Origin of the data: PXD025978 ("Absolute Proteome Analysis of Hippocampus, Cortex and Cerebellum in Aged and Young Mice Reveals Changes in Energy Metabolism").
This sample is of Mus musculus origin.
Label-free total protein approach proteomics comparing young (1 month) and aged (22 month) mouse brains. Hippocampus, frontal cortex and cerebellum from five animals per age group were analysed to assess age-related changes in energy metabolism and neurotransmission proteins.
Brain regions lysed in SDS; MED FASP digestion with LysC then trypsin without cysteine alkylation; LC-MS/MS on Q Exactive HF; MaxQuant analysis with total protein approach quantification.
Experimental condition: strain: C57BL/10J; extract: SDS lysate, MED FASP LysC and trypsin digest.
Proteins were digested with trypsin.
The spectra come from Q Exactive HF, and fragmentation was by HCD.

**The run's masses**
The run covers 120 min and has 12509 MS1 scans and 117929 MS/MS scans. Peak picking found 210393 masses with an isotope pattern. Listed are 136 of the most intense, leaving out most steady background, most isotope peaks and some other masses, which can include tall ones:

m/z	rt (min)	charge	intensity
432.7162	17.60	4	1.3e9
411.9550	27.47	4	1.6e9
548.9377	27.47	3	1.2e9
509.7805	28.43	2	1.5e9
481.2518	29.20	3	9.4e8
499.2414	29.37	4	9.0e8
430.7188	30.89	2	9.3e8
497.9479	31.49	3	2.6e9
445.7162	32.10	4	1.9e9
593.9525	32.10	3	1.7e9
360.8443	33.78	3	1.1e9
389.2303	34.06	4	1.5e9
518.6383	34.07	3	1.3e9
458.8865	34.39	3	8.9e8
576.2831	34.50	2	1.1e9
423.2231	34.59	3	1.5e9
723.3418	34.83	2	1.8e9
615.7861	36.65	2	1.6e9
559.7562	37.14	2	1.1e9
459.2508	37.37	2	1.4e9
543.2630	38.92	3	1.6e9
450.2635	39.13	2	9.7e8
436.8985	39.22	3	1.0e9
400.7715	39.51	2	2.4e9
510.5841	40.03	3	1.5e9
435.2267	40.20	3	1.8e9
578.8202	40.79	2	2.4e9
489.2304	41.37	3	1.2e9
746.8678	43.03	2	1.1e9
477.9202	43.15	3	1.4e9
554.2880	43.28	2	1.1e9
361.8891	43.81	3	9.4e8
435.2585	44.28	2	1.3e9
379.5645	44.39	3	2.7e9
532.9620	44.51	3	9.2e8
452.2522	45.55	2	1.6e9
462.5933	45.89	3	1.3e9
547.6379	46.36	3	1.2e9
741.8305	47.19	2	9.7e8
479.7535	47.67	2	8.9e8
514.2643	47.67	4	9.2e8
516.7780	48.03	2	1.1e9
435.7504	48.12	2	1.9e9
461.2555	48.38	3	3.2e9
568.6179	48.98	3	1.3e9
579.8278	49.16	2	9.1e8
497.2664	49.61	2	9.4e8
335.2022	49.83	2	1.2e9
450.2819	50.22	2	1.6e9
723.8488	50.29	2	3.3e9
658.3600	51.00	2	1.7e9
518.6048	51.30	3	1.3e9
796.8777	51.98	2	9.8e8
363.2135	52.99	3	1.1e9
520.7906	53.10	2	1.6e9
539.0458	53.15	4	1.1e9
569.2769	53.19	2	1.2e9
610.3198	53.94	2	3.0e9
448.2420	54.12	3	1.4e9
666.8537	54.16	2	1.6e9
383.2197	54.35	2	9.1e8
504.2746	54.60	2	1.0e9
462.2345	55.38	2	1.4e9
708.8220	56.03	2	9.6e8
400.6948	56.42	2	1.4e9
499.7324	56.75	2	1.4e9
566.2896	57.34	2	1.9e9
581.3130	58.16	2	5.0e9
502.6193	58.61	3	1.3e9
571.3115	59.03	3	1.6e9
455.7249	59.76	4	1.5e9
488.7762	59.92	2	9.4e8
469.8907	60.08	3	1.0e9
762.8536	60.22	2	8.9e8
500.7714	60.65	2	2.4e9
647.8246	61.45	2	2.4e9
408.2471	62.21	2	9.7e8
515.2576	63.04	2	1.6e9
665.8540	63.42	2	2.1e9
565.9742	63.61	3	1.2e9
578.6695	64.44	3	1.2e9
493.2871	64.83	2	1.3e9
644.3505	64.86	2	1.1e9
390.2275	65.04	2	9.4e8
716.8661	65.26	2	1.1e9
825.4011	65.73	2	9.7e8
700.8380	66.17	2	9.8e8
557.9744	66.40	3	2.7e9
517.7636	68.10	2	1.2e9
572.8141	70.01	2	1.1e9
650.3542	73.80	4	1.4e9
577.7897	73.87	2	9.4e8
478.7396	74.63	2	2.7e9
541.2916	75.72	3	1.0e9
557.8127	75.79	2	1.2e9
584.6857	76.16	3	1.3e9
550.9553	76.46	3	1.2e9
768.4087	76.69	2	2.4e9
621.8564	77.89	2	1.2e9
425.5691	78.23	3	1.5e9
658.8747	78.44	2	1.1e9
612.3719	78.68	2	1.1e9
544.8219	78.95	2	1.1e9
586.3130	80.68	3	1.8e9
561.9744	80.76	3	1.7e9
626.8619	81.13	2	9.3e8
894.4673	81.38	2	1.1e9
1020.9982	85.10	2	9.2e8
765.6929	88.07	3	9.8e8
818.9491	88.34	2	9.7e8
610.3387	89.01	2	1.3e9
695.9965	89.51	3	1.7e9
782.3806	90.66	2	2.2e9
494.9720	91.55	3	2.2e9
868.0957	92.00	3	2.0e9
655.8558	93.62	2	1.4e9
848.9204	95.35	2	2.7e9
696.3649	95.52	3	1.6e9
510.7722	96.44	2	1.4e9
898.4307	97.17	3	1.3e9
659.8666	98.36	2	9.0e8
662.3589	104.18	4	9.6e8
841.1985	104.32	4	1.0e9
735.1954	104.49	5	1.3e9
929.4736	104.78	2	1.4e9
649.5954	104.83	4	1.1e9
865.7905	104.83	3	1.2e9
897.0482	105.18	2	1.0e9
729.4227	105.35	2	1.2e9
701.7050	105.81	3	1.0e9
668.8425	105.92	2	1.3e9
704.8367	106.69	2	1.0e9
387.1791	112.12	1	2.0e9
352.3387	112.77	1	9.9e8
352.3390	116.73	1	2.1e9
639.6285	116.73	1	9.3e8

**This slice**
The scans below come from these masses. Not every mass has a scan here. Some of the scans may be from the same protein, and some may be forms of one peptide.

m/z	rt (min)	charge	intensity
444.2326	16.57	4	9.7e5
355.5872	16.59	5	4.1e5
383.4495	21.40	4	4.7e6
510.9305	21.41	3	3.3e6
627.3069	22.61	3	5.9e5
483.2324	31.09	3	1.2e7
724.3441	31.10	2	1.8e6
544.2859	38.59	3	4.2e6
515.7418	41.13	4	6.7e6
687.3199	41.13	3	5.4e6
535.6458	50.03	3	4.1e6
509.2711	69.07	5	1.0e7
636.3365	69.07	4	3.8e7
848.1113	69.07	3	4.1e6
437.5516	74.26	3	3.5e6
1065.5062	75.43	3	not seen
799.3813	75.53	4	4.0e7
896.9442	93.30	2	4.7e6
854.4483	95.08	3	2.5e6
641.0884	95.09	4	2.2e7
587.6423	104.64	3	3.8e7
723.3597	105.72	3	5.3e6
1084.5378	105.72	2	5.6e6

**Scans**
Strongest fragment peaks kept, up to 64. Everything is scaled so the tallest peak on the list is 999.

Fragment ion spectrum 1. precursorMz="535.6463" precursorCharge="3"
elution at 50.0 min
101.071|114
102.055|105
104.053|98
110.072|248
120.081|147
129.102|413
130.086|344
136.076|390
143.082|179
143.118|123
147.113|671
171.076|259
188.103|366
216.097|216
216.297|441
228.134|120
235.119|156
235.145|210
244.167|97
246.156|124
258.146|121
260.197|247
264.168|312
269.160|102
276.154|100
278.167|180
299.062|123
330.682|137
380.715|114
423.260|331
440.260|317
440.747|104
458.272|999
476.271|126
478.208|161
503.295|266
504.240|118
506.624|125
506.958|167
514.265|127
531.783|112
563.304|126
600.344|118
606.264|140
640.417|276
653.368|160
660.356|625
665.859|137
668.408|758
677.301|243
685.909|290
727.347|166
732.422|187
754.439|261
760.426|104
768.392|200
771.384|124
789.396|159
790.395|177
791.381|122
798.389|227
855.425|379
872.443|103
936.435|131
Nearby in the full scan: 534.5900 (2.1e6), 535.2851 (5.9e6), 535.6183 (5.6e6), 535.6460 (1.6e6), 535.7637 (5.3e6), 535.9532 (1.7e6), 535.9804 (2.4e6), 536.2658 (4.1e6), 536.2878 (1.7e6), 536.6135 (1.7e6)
Best hit: PHGRVVNISSLQGLK
How sure: medium, 80%
Protein: Carbonyl reductase [NADPH] 3 (Cbr3, Q8K354), if the peptide is right
Fragment matches: 101.071 = immonium Q, 110.072 = immonium H, 129.102 = y1-H2O, 130.086 = y1-NH3, 147.113 = y1, 235.119 = b2, 260.197 = y2, 380.715 = b7^2, 423.260 = y8^2, 503.295 = y14^3, 685.909 = y13^2, 732.422 = y7, 754.439 = y14^2, 760.426 = b7

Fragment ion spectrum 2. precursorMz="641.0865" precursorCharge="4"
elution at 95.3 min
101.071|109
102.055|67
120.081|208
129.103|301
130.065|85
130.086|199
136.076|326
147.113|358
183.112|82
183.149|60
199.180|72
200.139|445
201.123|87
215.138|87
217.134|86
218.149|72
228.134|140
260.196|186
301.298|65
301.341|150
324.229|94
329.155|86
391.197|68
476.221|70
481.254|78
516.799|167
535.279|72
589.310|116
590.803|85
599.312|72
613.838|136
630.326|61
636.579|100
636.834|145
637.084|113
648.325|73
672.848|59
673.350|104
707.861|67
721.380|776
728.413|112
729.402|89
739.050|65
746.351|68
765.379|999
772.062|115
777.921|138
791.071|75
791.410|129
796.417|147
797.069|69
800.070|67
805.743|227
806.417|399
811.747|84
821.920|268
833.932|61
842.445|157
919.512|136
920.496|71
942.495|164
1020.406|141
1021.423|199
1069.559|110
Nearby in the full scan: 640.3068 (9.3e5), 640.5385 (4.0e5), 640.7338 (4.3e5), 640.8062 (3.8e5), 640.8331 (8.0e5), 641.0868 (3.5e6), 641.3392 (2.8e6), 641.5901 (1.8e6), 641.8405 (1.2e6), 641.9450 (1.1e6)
Best hit: NLYGTQSLELPFQGAHRLMWAK isolated at M+1
How sure: high, 99%
Protein: Myelin-associated glycoprotein (Mag, P20917)
Fragment matches: 101.071 = immonium Q, 102.055 = immonium E, 120.081 = immonium F, 129.103 = y1-H2O, 130.086 = y1-NH3, 136.076 = immonium Y, 147.113 = y1, 200.139 = a2, 201.123 = y2-NH3, 218.149 = y2, 228.134 = b2, 391.197 = b3, 481.254 = y12^3, 535.279 = y4, 590.803 = y10-NH3^2, 599.312 = y10^2, 636.579 = parent-NH3^4, 636.834 = parent-NH3^4 13C, 637.084 = parent-NH3^4 13C2, 672.848 = y11^2, 673.350 = y11^2 13C, 721.380 = y12^2, 746.351 = b7-H2O, 777.921 = y13^2, 833.932 = y14-NH3^2, 842.445 = y14^2, 942.495 = y16^2, 1069.559 = y9

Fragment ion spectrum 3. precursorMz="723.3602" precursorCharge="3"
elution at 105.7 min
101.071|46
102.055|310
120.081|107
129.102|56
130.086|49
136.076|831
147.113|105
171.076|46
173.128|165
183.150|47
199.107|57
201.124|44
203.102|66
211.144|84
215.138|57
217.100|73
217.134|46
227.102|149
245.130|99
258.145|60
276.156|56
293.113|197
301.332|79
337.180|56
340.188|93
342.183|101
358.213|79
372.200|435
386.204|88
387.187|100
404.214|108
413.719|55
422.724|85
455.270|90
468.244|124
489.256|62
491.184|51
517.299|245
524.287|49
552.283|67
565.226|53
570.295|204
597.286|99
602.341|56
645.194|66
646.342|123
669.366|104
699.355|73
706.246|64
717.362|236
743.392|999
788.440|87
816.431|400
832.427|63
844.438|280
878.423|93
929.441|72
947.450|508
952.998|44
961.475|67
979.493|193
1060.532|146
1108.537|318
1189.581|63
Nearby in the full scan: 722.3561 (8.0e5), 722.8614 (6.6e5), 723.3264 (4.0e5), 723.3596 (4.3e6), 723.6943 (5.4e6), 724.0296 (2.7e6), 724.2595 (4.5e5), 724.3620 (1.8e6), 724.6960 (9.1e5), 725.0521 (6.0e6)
Best hit: FPLMLDVYELCTPELQEK
How sure: high, 99%
Protein: Ubiquitin carboxyl-terminal hydrolase 14 (Usp14, Q9JMA1)
Fragment matches: 101.071 = immonium Q, 102.055 = immonium E, 120.081 = immonium F, 129.102 = y1-H2O, 130.086 = y1-NH3, 136.076 = immonium Y, 147.113 = y1, 183.150 = int. PL-CO, 199.107 = int. TP, 211.144 = int. PL, 217.100 = int. LC, 217.134 = a2, 227.102 = int. PE, 245.130 = b2, 258.145 = y2-H2O, 276.156 = y2, 293.113 = int. YE, 340.188 = int. PEL, 342.183 = int. PLM, 358.213 = b3, 372.200 = y6^2, 386.204 = y3-H2O, 387.187 = y3-NH3, 404.214 = y3, 413.719 = y7-H2O^2, 422.724 = y7^2, 455.270 = int. PLML, 468.244 = int. PELQ, 489.256 = b4, 517.299 = y4, 570.295 = int. PLMLD, 597.286 = int. PELQE, 602.341 = b5, 646.342 = y5, 669.366 = int. PLMLDV, 699.355 = b6-H2O, 717.362 = b6, 743.392 = y6, 788.440 = a7, 816.431 = b7, 844.438 = y7, 929.441 = y8-H2O, 947.450 = y8, 961.475 = b8-H2O, 979.493 = b8, 1060.532 = y9, 1108.537 = b9, 1189.581 = y10

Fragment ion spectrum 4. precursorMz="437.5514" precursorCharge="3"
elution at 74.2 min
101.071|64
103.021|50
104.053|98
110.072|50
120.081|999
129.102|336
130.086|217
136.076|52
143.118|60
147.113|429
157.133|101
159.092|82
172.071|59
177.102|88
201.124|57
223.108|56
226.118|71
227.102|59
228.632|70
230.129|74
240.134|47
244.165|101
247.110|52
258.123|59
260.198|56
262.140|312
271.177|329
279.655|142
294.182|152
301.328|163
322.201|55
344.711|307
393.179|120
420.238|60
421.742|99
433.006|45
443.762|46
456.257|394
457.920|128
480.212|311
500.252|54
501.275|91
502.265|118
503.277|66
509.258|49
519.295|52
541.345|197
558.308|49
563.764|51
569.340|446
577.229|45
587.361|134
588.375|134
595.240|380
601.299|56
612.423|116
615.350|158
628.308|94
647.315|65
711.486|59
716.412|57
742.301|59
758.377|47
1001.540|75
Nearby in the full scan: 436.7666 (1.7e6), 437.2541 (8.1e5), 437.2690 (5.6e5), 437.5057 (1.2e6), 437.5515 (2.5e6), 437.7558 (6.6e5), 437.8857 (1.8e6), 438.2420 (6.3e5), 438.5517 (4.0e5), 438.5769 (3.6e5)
Best hit: ALRDLFDSMDK
How sure: high, 99%
Protein: Ubiquitin carboxyl-terminal hydrolase 14 (Usp14, Q9JMA1)
Fragment matches: 104.053 = immonium M, 120.081 = immonium F, 129.102 = y1-H2O, 130.086 = y1-NH3, 147.113 = y1, 157.133 = a2, 228.632 = b4^2, 262.140 = y2, 393.179 = y3, 456.257 = b4, 480.212 = y4, 541.345 = a5, 563.764 = y9^2, 569.340 = b5, 577.229 = y5-H2O, 595.240 = y5, 716.412 = b6, 742.301 = y6

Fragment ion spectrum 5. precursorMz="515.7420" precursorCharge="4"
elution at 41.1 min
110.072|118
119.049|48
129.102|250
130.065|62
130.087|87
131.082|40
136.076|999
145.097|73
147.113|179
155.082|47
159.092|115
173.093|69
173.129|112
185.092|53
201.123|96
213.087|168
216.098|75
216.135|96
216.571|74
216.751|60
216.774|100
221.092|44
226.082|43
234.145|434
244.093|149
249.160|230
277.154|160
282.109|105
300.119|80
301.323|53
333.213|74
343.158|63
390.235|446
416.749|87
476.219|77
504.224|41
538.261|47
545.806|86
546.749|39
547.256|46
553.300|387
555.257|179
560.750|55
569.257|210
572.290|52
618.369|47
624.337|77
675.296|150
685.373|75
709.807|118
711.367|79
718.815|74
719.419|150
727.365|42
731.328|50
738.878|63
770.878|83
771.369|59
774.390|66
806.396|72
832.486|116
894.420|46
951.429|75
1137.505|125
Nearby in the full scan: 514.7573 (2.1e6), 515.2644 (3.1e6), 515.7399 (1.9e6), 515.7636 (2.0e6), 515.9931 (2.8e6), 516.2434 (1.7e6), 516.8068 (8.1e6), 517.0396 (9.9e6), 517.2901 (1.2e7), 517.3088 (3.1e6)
Best hit: NEVHEREGWPDSAYGVSK
How sure: high, 99%
Protein: Carbonyl reductase [NADPH] 3 (Cbr3, Q8K354)
Fragment matches: 110.072 = immonium H, 129.102 = y1-H2O, 130.087 = y1-NH3, 136.076 = immonium Y, 147.113 = y1, 159.092 = immonium W, 185.092 = int. PD-CO, 213.087 = int. PD, 216.098 = a2, 216.135 = y2-H2O, 221.092 = int. YG, 226.082 = b2-H2O, 234.145 = y2, 244.093 = b2, 277.154 = y5^2, 282.109 = int. PDS-H2O, 300.119 = int. PDS, 333.213 = y3, 343.158 = b3, 390.235 = y4, 476.219 = b8^2, 546.749 = y10-NH3^2, 553.300 = y5, 560.750 = b9-NH3^2, 569.257 = b9^2, 624.337 = y6, 675.296 = b11^2, 709.807 = b12-H2O^2, 711.367 = y7, 718.815 = b12^2, 951.429 = b8, 1137.505 = b9

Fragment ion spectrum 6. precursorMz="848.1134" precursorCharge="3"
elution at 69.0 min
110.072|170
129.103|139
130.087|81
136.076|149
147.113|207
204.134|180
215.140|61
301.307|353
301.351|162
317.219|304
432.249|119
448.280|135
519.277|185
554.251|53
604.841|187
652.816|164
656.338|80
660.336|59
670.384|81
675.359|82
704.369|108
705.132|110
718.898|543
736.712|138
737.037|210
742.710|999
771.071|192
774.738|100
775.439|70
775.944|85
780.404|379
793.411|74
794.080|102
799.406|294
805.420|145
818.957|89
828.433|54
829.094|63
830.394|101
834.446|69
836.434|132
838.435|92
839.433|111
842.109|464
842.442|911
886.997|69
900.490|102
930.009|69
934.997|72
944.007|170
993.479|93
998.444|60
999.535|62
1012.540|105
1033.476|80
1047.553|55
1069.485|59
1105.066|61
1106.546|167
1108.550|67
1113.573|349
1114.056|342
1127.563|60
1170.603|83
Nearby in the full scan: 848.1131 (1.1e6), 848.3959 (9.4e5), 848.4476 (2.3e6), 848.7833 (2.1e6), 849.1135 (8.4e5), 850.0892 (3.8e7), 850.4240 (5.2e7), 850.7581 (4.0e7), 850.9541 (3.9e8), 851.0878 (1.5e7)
Best hit: RLLGLRGESPELDLSYSHSDLGK
How sure: high, 99%
Protein: Myelin-associated glycoprotein (Mag, P20917)
Fragment matches: 110.072 = immonium H, 129.103 = y1-H2O, 130.087 = y1-NH3, 136.076 = immonium Y, 147.113 = y1, 204.134 = y2, 317.219 = y3, 432.249 = y4, 448.280 = b8^2, 519.277 = y5, 604.841 = b11^2, 656.338 = y6, 718.898 = b13^2, 775.439 = b14^2, 775.944 = b14^2 13C, 818.957 = b15^2, 842.109 = parent-H2O^3, 842.442 = parent-NH3^3, 900.490 = b16^2, 934.997 = b17-H2O^2, 944.007 = b17^2, 993.479 = y9, 1012.540 = b18^2, 1047.553 = b19-NH3^2, 1105.066 = b20-NH3^2, 1106.546 = y10, 1113.573 = b20^2

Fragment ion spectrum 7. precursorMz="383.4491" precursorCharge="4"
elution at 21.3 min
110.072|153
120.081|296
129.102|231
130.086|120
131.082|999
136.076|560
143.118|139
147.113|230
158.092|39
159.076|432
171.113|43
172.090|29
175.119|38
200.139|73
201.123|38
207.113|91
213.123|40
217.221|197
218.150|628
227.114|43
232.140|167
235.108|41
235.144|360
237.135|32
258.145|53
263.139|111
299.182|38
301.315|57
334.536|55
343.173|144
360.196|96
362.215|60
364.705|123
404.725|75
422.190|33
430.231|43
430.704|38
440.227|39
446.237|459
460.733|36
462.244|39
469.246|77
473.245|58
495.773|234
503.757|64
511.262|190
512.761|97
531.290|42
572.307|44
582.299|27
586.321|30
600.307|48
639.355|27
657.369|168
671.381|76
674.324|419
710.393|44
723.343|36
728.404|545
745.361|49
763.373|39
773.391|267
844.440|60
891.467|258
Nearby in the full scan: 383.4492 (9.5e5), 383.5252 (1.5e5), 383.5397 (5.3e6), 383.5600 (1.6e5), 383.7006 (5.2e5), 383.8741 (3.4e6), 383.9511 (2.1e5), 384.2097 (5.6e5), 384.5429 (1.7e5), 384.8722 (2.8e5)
Best hit: SRTQVVHESFQGR
How sure: high, 99%
Protein: Myelin-associated glycoprotein (Mag, P20917)
Fragment matches: 110.072 = immonium H, 120.081 = immonium F, 158.092 = y1-NH3, 172.090 = y3-NH3^2, 175.119 = y1, 227.114 = b2-NH3, 232.140 = y2, 343.173 = y3-NH3, 360.196 = y3, 404.725 = b7^2, 422.190 = y7-NH3^2, 430.704 = y7^2, 460.733 = b8-NH3^2, 469.246 = b8^2, 473.245 = b4, 503.757 = b9-H2O^2, 512.761 = b9^2, 671.381 = b6, 723.343 = y6

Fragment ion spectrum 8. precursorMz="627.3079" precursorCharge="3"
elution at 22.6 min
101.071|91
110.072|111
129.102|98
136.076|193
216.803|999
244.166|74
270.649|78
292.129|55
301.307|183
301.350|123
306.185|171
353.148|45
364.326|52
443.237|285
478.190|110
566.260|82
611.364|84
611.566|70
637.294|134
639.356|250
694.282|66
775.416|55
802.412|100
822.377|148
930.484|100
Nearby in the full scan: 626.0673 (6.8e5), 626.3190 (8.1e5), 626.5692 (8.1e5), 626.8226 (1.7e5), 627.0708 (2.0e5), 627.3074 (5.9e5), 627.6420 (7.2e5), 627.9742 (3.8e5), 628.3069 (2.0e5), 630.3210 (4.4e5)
Best hit: RASQPVYQQGQACTNTK
How sure: high, 99%
Protein: [F-actin]-monooxygenase MICAL1 (Mical1, Q8VDP3)
Fragment matches: 101.071 = immonium Q, 129.102 = y1-H2O, 136.076 = immonium Y, 270.649 = b5^2, 443.237 = b4, 566.260 = y5, 611.364 = a6, 637.294 = y6, 639.356 = b6, 802.412 = b7, 822.377 = y8, 930.484 = b8

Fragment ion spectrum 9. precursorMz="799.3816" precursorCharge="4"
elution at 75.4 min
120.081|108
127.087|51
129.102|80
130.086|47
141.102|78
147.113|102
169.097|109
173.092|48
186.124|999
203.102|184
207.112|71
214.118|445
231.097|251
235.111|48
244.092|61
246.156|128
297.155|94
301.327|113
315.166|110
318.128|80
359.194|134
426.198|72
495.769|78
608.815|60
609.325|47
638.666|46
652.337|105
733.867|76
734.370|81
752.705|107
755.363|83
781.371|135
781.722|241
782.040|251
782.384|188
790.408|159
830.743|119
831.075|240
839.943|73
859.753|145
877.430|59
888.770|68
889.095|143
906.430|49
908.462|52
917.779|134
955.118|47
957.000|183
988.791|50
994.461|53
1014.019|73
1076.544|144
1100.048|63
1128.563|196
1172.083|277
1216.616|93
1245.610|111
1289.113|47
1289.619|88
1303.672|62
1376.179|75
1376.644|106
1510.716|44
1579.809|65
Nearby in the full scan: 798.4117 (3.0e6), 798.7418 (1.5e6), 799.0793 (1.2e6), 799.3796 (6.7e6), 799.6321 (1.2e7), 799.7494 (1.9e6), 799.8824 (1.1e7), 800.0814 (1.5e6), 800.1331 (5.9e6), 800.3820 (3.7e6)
Best hit: NVTESSSFSGGDNPHVLYSPEFRISGAPDK
How sure: high, 99%
Protein: Myelin-associated glycoprotein (Mag, P20917)
Fragment matches: 120.081 = immonium F, 129.102 = y1-H2O, 130.086 = y1-NH3, 141.102 = int. AP-CO, 147.113 = y1, 169.097 = int. AP, 186.124 = a2, 203.102 = int. TE-CO, 214.118 = b2, 231.097 = int. TE, 297.155 = b3-H2O, 315.166 = b3, 318.128 = int. TES, 359.194 = y3, 426.198 = b4-H2O, 495.769 = y9^2, 608.815 = y11^2, 652.337 = y12^2, 733.867 = y13^2, 734.370 = y13^2 13C, 752.705 = y21^3, 781.722 = y22^3, 790.408 = y14^2, 830.743 = y23^3, 831.075 = y23^3 13C, 839.943 = y15^2, 859.753 = y24^3, 888.770 = y25^3, 908.462 = y16^2, 917.779 = y26^3, 957.000 = y17^2, 994.461 = y28^3, 1014.019 = y18^2, 1100.048 = y20^2, 1128.563 = y21^2, 1172.083 = y22^2, 1216.616 = y11, 1245.610 = y23^2, 1289.113 = y24^2, 1289.619 = y24^2 13C, 1303.672 = y12, 1376.179 = y26^2, 1579.809 = y14

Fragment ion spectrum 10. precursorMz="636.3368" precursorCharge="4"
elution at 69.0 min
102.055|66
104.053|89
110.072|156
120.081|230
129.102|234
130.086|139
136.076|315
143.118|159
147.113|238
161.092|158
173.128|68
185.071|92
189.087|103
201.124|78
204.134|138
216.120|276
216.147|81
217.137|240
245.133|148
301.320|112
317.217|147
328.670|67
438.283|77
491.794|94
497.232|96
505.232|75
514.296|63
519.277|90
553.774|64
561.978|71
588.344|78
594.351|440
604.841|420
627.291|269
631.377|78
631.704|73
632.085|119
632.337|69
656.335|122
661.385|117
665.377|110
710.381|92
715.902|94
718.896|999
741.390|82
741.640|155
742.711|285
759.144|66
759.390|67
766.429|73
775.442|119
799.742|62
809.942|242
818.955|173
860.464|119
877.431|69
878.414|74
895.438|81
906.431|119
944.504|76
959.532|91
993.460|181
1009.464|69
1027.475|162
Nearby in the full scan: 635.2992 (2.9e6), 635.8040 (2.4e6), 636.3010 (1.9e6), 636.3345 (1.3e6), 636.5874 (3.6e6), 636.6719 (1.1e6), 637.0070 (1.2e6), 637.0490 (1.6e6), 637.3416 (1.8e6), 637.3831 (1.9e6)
The same neutral mass as scan 6, at another charge and at about the same time. Shared peaks include that scan's b14^2, b15^2, y1, y2, y3, y5, y6 and y9.
Best hit: RLLGLRGESPELDLSYSHSDLGK
How sure: high, 99%
Protein: Myelin-associated glycoprotein (Mag, P20917)
Fragment matches: 102.055 = immonium E, 110.072 = immonium H, 129.102 = y1-H2O, 130.086 = y1-NH3, 136.076 = immonium Y, 147.113 = y1, 173.128 = int. LS-CO, 201.124 = int. LS, 204.134 = y2, 317.217 = y3, 328.670 = y6^2, 491.794 = b9^2, 497.232 = y9^2, 519.277 = y5, 553.774 = y10^2, 604.841 = b11^2, 632.085 = parent-NH3^4, 632.337 = parent-NH3^4 13C, 656.335 = y6, 661.385 = b12^2, 710.381 = b13-NH3^2, 718.896 = b13^2, 742.711 = b20^3, 766.429 = b14-H2O^2, 775.442 = b14^2, 809.942 = b15-H2O^2, 818.955 = b15^2, 906.431 = y8, 993.460 = y9

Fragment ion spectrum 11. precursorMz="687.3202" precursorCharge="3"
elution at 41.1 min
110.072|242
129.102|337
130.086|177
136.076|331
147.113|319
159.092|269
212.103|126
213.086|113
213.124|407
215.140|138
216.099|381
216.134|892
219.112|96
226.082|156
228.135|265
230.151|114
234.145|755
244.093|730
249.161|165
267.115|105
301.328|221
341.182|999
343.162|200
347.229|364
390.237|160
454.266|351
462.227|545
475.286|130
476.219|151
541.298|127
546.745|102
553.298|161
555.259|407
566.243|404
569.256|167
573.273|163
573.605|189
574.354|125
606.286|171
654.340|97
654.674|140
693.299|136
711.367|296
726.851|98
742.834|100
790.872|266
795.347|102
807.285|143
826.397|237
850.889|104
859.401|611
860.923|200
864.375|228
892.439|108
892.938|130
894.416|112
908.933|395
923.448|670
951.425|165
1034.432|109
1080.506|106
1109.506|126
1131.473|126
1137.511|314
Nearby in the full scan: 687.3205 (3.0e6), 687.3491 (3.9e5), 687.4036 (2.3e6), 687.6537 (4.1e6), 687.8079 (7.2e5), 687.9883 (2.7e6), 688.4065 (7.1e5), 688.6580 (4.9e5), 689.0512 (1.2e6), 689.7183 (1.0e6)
The same neutral mass as scan 5, at another charge and at about the same time. Recurring here: scan 5's b8^2, b9, b9^2, y1, y2, y4, y5 and y7.
Best hit: NEVHEREGWPDSAYGVSK
How sure: high, 99%
Protein: Carbonyl reductase [NADPH] 3 (Cbr3, Q8K354)
Fragment matches: 110.072 = immonium H, 129.102 = y1-H2O, 130.086 = y1-NH3, 136.076 = immonium Y, 147.113 = y1, 159.092 = immonium W, 213.086 = int. PD, 216.099 = a2, 216.134 = y2-H2O, 226.082 = b2-H2O, 234.145 = y2, 244.093 = b2, 343.162 = b3, 390.237 = y4, 462.227 = y9^2, 476.219 = b8^2, 553.298 = y5, 569.256 = b9^2, 573.273 = y15^3, 573.605 = y15^3 13C, 711.367 = y7, 790.872 = y14^2, 826.397 = y8, 850.889 = y15-NH3^2, 859.401 = y15^2, 864.375 = b15^2, 908.933 = y16^2, 923.448 = y9, 951.425 = b8, 1109.506 = a9, 1137.511 = b9

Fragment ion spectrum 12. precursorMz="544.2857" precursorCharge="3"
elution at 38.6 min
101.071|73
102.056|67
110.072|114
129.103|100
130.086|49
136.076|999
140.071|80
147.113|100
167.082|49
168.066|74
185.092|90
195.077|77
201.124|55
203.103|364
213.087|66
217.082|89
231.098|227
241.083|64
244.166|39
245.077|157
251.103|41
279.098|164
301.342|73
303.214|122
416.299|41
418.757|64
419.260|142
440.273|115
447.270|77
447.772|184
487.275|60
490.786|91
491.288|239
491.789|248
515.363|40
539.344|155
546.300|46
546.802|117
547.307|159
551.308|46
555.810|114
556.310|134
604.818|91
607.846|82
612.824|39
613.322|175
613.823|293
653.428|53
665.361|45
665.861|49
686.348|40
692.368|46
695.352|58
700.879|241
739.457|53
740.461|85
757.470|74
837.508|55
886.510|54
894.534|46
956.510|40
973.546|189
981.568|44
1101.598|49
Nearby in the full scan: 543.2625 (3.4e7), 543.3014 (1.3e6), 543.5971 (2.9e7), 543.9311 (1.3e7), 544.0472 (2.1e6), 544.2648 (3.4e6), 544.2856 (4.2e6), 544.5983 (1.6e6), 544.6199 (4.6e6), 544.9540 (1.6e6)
Best hit: TEADLQSENQVLRK
How sure: high, 99%
Protein: [F-actin]-monooxygenase MICAL1 (Mical1, Q8VDP3)
Fragment matches: 101.071 = immonium Q, 102.056 = immonium E, 129.103 = y1-H2O, 130.086 = y1-NH3, 147.113 = y1, 203.103 = a2, 213.087 = b2-H2O, 231.098 = b2, 303.214 = y2, 416.299 = y3, 487.275 = y8^2, 515.363 = y4, 551.308 = y9^2, 607.846 = y10^2, 665.361 = y11^2, 665.861 = y11^2 13C, 692.368 = y12-NH3^2, 700.879 = y12^2, 757.470 = y6, 886.510 = y7, 956.510 = y8-NH3, 973.546 = y8, 1101.598 = y9

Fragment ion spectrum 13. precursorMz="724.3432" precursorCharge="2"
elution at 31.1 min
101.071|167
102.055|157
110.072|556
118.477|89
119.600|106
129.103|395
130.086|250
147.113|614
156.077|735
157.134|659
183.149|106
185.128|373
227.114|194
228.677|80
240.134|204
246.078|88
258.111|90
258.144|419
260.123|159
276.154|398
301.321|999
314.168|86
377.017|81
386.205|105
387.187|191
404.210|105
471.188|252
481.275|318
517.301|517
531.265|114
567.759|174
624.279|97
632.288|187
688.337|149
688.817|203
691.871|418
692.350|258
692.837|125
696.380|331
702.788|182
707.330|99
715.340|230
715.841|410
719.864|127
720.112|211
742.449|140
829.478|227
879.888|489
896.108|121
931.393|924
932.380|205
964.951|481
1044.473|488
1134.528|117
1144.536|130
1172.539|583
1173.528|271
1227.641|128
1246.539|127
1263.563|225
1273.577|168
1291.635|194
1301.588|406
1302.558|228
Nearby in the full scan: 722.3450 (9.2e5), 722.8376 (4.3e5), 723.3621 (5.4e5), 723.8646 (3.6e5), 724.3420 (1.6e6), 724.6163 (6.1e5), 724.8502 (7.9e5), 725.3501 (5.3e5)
Best hit: ALENCREDLQEK
How sure: high, 99%
Protein: Carbonyl reductase [NADPH] 3 (Cbr3, Q8K354)
Fragment matches: 101.071 = immonium Q, 102.055 = immonium E, 129.103 = y1-H2O, 130.086 = y1-NH3, 147.113 = y1, 157.134 = a2, 185.128 = b2, 258.111 = int. QE, 258.144 = y2-H2O, 276.154 = y2, 314.168 = b3, 386.205 = y3-H2O, 387.187 = y3-NH3, 404.210 = y3, 517.301 = y4, 567.759 = y9^2, 632.288 = y10^2, 688.817 = y11^2, 715.340 = parent-H2O^2, 715.841 = parent-NH3^2, 931.393 = b8, 1044.473 = b9, 1134.528 = y9, 1144.536 = a10, 1172.539 = b10, 1246.539 = y10-NH3, 1263.563 = y10, 1273.577 = a11, 1301.588 = b11

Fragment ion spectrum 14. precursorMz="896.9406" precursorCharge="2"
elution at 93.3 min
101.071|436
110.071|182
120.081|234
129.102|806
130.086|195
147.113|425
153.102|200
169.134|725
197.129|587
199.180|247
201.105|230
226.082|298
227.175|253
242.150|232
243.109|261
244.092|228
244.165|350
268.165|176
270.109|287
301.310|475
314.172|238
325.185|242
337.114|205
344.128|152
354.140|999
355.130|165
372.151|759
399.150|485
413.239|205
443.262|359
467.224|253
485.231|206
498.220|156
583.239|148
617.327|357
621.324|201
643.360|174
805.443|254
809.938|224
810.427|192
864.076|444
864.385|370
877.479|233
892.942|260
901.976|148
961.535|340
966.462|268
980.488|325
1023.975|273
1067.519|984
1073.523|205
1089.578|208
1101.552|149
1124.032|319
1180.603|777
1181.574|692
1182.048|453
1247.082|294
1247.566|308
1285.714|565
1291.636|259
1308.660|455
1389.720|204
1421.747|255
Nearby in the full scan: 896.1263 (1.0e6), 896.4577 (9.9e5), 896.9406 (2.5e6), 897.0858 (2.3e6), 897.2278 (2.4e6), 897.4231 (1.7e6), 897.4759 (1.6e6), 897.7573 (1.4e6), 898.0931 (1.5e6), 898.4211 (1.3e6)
Best hit: ENQLQLSCFINQEVK
How sure: fairly high, 90%
Protein: Ubiquitin carboxyl-terminal hydrolase 14 (Usp14, Q9JMA1)
Fragment matches: 101.071 = immonium Q, 120.081 = immonium F, 129.102 = y1-H2O, 130.086 = y1-NH3, 147.113 = y1, 226.082 = b2-H2O, 244.092 = b2, 354.140 = b3-H2O, 372.151 = b3, 467.224 = b4-H2O, 485.231 = b4, 617.327 = y5, 877.479 = y7, 980.488 = y8, 1067.519 = y9, 1180.603 = y10, 1291.636 = y11-NH3, 1308.660 = y11, 1421.747 = y12

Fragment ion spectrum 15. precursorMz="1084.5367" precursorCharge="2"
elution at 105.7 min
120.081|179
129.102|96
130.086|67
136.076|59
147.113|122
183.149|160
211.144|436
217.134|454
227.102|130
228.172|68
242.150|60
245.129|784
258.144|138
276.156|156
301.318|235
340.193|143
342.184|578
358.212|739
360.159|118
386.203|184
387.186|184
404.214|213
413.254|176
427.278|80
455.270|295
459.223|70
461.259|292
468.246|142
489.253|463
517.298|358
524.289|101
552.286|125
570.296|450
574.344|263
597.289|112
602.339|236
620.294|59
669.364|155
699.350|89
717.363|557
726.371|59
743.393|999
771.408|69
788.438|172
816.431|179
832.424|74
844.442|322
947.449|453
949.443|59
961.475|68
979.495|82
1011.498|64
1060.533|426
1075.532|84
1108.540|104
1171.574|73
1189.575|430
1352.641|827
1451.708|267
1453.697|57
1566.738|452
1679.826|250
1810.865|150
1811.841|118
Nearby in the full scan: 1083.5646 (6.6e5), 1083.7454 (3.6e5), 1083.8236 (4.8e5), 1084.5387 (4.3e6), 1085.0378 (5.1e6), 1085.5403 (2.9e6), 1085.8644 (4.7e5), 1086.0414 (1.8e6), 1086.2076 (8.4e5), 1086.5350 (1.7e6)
The same neutral mass as scan 3, in a different charge state and at about the same time. Shared peaks include that scan's y2, y3, y4, y6, y7, y8, y9 and y10.
Best hit: FPLMLDVYELCTPELQEK
How sure: high, 99%
Protein: Ubiquitin carboxyl-terminal hydrolase 14 (Usp14, Q9JMA1)
Fragment matches: 120.081 = immonium F, 129.102 = y1-H2O, 130.086 = y1-NH3, 136.076 = immonium Y, 147.113 = y1, 183.149 = int. PL-CO, 211.144 = int. PL, 217.134 = a2, 227.102 = int. PE, 242.150 = int. LQ, 245.129 = b2, 258.144 = y2-H2O, 276.156 = y2, 342.184 = int. PLM, 358.212 = b3, 360.159 = int. MLD, 386.203 = y3-H2O, 387.186 = y3-NH3, 404.214 = y3, 455.270 = int. PLML, 461.259 = a4, 468.246 = int. PELQ, 489.253 = b4, 517.298 = y4, 570.296 = int. PLMLD, 574.344 = a5, 597.289 = int. PELQE, 602.339 = b5, 669.364 = int. PLMLDV, 699.350 = b6-H2O, 717.363 = b6, 743.393 = y6, 788.438 = a7, 816.431 = b7, 844.442 = y7, 947.449 = y8, 979.495 = b8, 1060.533 = y9, 1075.532 = parent-H2O^2, 1108.540 = b9, 1171.574 = y10-H2O, 1189.575 = y10, 1352.641 = y11, 1451.708 = y12, 1566.738 = y13, 1679.826 = y14, 1810.865 = y15

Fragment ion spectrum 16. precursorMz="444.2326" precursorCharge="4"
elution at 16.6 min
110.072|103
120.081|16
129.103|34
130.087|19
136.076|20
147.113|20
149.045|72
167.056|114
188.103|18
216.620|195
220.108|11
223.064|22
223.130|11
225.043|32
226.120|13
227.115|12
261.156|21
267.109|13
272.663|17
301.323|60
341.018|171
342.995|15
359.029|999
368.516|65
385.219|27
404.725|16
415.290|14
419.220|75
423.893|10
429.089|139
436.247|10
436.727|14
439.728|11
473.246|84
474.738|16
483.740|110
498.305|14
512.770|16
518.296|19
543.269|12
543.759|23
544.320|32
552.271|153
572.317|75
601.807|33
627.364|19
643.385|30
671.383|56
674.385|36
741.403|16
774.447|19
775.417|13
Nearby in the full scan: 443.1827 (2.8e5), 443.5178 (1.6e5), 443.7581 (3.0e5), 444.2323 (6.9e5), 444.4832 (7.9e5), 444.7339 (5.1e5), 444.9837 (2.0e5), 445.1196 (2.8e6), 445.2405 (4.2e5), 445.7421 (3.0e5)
Relative to scan 7, this peptide measures about 243.13 Da heavier. Recurring here: that scan's b4, b6 and b7^2. Moved by the same mass, divided by the ion's charge: scan 7's y7^2 to 552.271 (y9^2 here).
Best hit: SRTQVVHESFQGRSR
How sure: fairly high, 90%
Protein: Myelin-associated glycoprotein (Mag, P20917)
Fragment matches: 110.072 = immonium H, 120.081 = immonium F, 227.115 = b2-NH3, 368.516 = y9^3, 404.725 = b7^2, 419.220 = y7^2, 439.728 = parent-H2O^4, 473.246 = b4, 474.738 = y8-H2O^2, 483.740 = y8^2, 543.269 = y9-H2O^2, 543.759 = y9-NH3^2, 544.320 = a5, 552.271 = y9^2, 572.317 = b5, 601.807 = y10^2, 643.385 = a6, 671.383 = b6

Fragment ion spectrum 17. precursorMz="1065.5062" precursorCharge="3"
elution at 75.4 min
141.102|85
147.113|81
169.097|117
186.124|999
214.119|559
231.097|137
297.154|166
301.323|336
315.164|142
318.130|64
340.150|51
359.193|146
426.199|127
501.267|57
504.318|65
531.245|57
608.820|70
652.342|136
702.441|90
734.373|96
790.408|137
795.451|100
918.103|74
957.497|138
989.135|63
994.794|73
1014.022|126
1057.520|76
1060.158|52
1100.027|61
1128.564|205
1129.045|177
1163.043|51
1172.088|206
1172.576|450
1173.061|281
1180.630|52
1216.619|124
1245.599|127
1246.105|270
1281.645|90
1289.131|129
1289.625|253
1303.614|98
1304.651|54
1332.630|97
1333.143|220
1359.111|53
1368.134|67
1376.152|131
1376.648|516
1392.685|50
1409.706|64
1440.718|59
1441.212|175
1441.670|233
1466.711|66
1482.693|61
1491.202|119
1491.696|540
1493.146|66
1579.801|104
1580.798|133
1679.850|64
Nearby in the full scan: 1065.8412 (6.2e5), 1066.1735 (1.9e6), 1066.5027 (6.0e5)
Same neutral mass as scan 9, at another charge and at about the same time. Recurring here: scan 9's y14^2, y18^2, y20^2, y21^2, y22^2, y23^2, y24^2 and y26^2.
Best hit: NVTESSSFSGGDNPHVLYSPEFRISGAPDK
How sure: high, 99%
Protein: Myelin-associated glycoprotein (Mag, P20917)
Fragment matches: 141.102 = int. AP-CO, 147.113 = y1, 169.097 = int. AP, 186.124 = a2, 214.119 = b2, 231.097 = int. TE, 297.154 = b3-H2O, 315.164 = b3, 318.130 = int. TES, 359.193 = y3, 426.199 = b4-H2O, 531.245 = b5, 608.820 = y11^2, 652.342 = y12^2, 790.408 = y14^2, 1014.022 = y18^2, 1100.027 = y20^2, 1128.564 = y21^2, 1172.088 = y22^2, 1216.619 = y11, 1245.599 = y23^2, 1246.105 = y23^2 13C, 1289.131 = y24^2, 1289.625 = y24^2 13C, 1332.630 = y25^2, 1333.143 = y25^2 13C, 1376.152 = y26^2, 1466.711 = y13, 1482.693 = y28-NH3^2, 1491.202 = y28^2, 1579.801 = y14, 1580.798 = y14 13C

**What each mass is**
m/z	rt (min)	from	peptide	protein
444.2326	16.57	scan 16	SRTQVVHESFQGRSR	Mag
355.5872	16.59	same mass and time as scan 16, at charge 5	SRTQVVHESFQGRSR	Mag
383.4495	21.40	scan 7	SRTQVVHESFQGR	Mag
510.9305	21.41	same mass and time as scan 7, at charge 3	SRTQVVHESFQGR	Mag
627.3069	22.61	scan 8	RASQPVYQQGQACTNTK	Mical1
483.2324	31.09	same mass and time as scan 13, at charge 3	ALENCREDLQEK	Cbr3
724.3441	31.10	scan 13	ALENCREDLQEK	Cbr3
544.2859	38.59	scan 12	TEADLQSENQVLRK	Mical1
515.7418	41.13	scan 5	NEVHEREGWPDSAYGVSK	Cbr3
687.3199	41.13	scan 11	NEVHEREGWPDSAYGVSK	Cbr3
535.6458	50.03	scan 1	PHGRVVNISSLQGLK (uncertain)	Cbr3, if the peptide is right
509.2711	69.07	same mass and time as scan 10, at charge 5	RLLGLRGESPELDLSYSHSDLGK	Mag
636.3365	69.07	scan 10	RLLGLRGESPELDLSYSHSDLGK	Mag
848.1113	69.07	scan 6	RLLGLRGESPELDLSYSHSDLGK	Mag
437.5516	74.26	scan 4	ALRDLFDSMDK	Usp14
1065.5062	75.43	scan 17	NVTESSSFSGGDNPHVLYSPEFRISGAPDK	Mag
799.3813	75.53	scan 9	NVTESSSFSGGDNPHVLYSPEFRISGAPDK	Mag
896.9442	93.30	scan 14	ENQLQLSCFINQEVK	Usp14
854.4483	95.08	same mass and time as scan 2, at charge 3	NLYGTQSLELPFQGAHRLMWAK isolated at M+1	Mag
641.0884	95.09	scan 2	NLYGTQSLELPFQGAHRLMWAK isolated at M+1	Mag
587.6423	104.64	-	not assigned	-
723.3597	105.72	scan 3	FPLMLDVYELCTPELQEK	Usp14
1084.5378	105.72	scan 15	FPLMLDVYELCTPELQEK	Usp14

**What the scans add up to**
- Scans 2, 6, 7, 9, 10, 16 and 17: 5 peptides of Myelin-associated glycoprotein (Mag, P20917). These scans cover residues 76-90, 492-513, 541-570 and 583-605 of its 627 residues.
- Scans 3, 4, 14 and 15: 3 peptides of Ubiquitin carboxyl-terminal hydrolase 14 (Usp14, Q9JMA1). These scans cover residues 155-165, 270-284 and 349-366 of its 493 residues.
- Scans 5, 11 and 13: 2 peptides of Carbonyl reductase [NADPH] 3 (Cbr3, Q8K354). These scans cover residues 146-157 and 181-198 of its 277 residues. Scan 1 may belong here too.
- Scans 8 and 12: 2 peptides of [F-actin]-monooxygenase MICAL1 (Mical1, Q8VDP3). These scans cover residues 70-86 and 1010-1023 of its 1048 residues.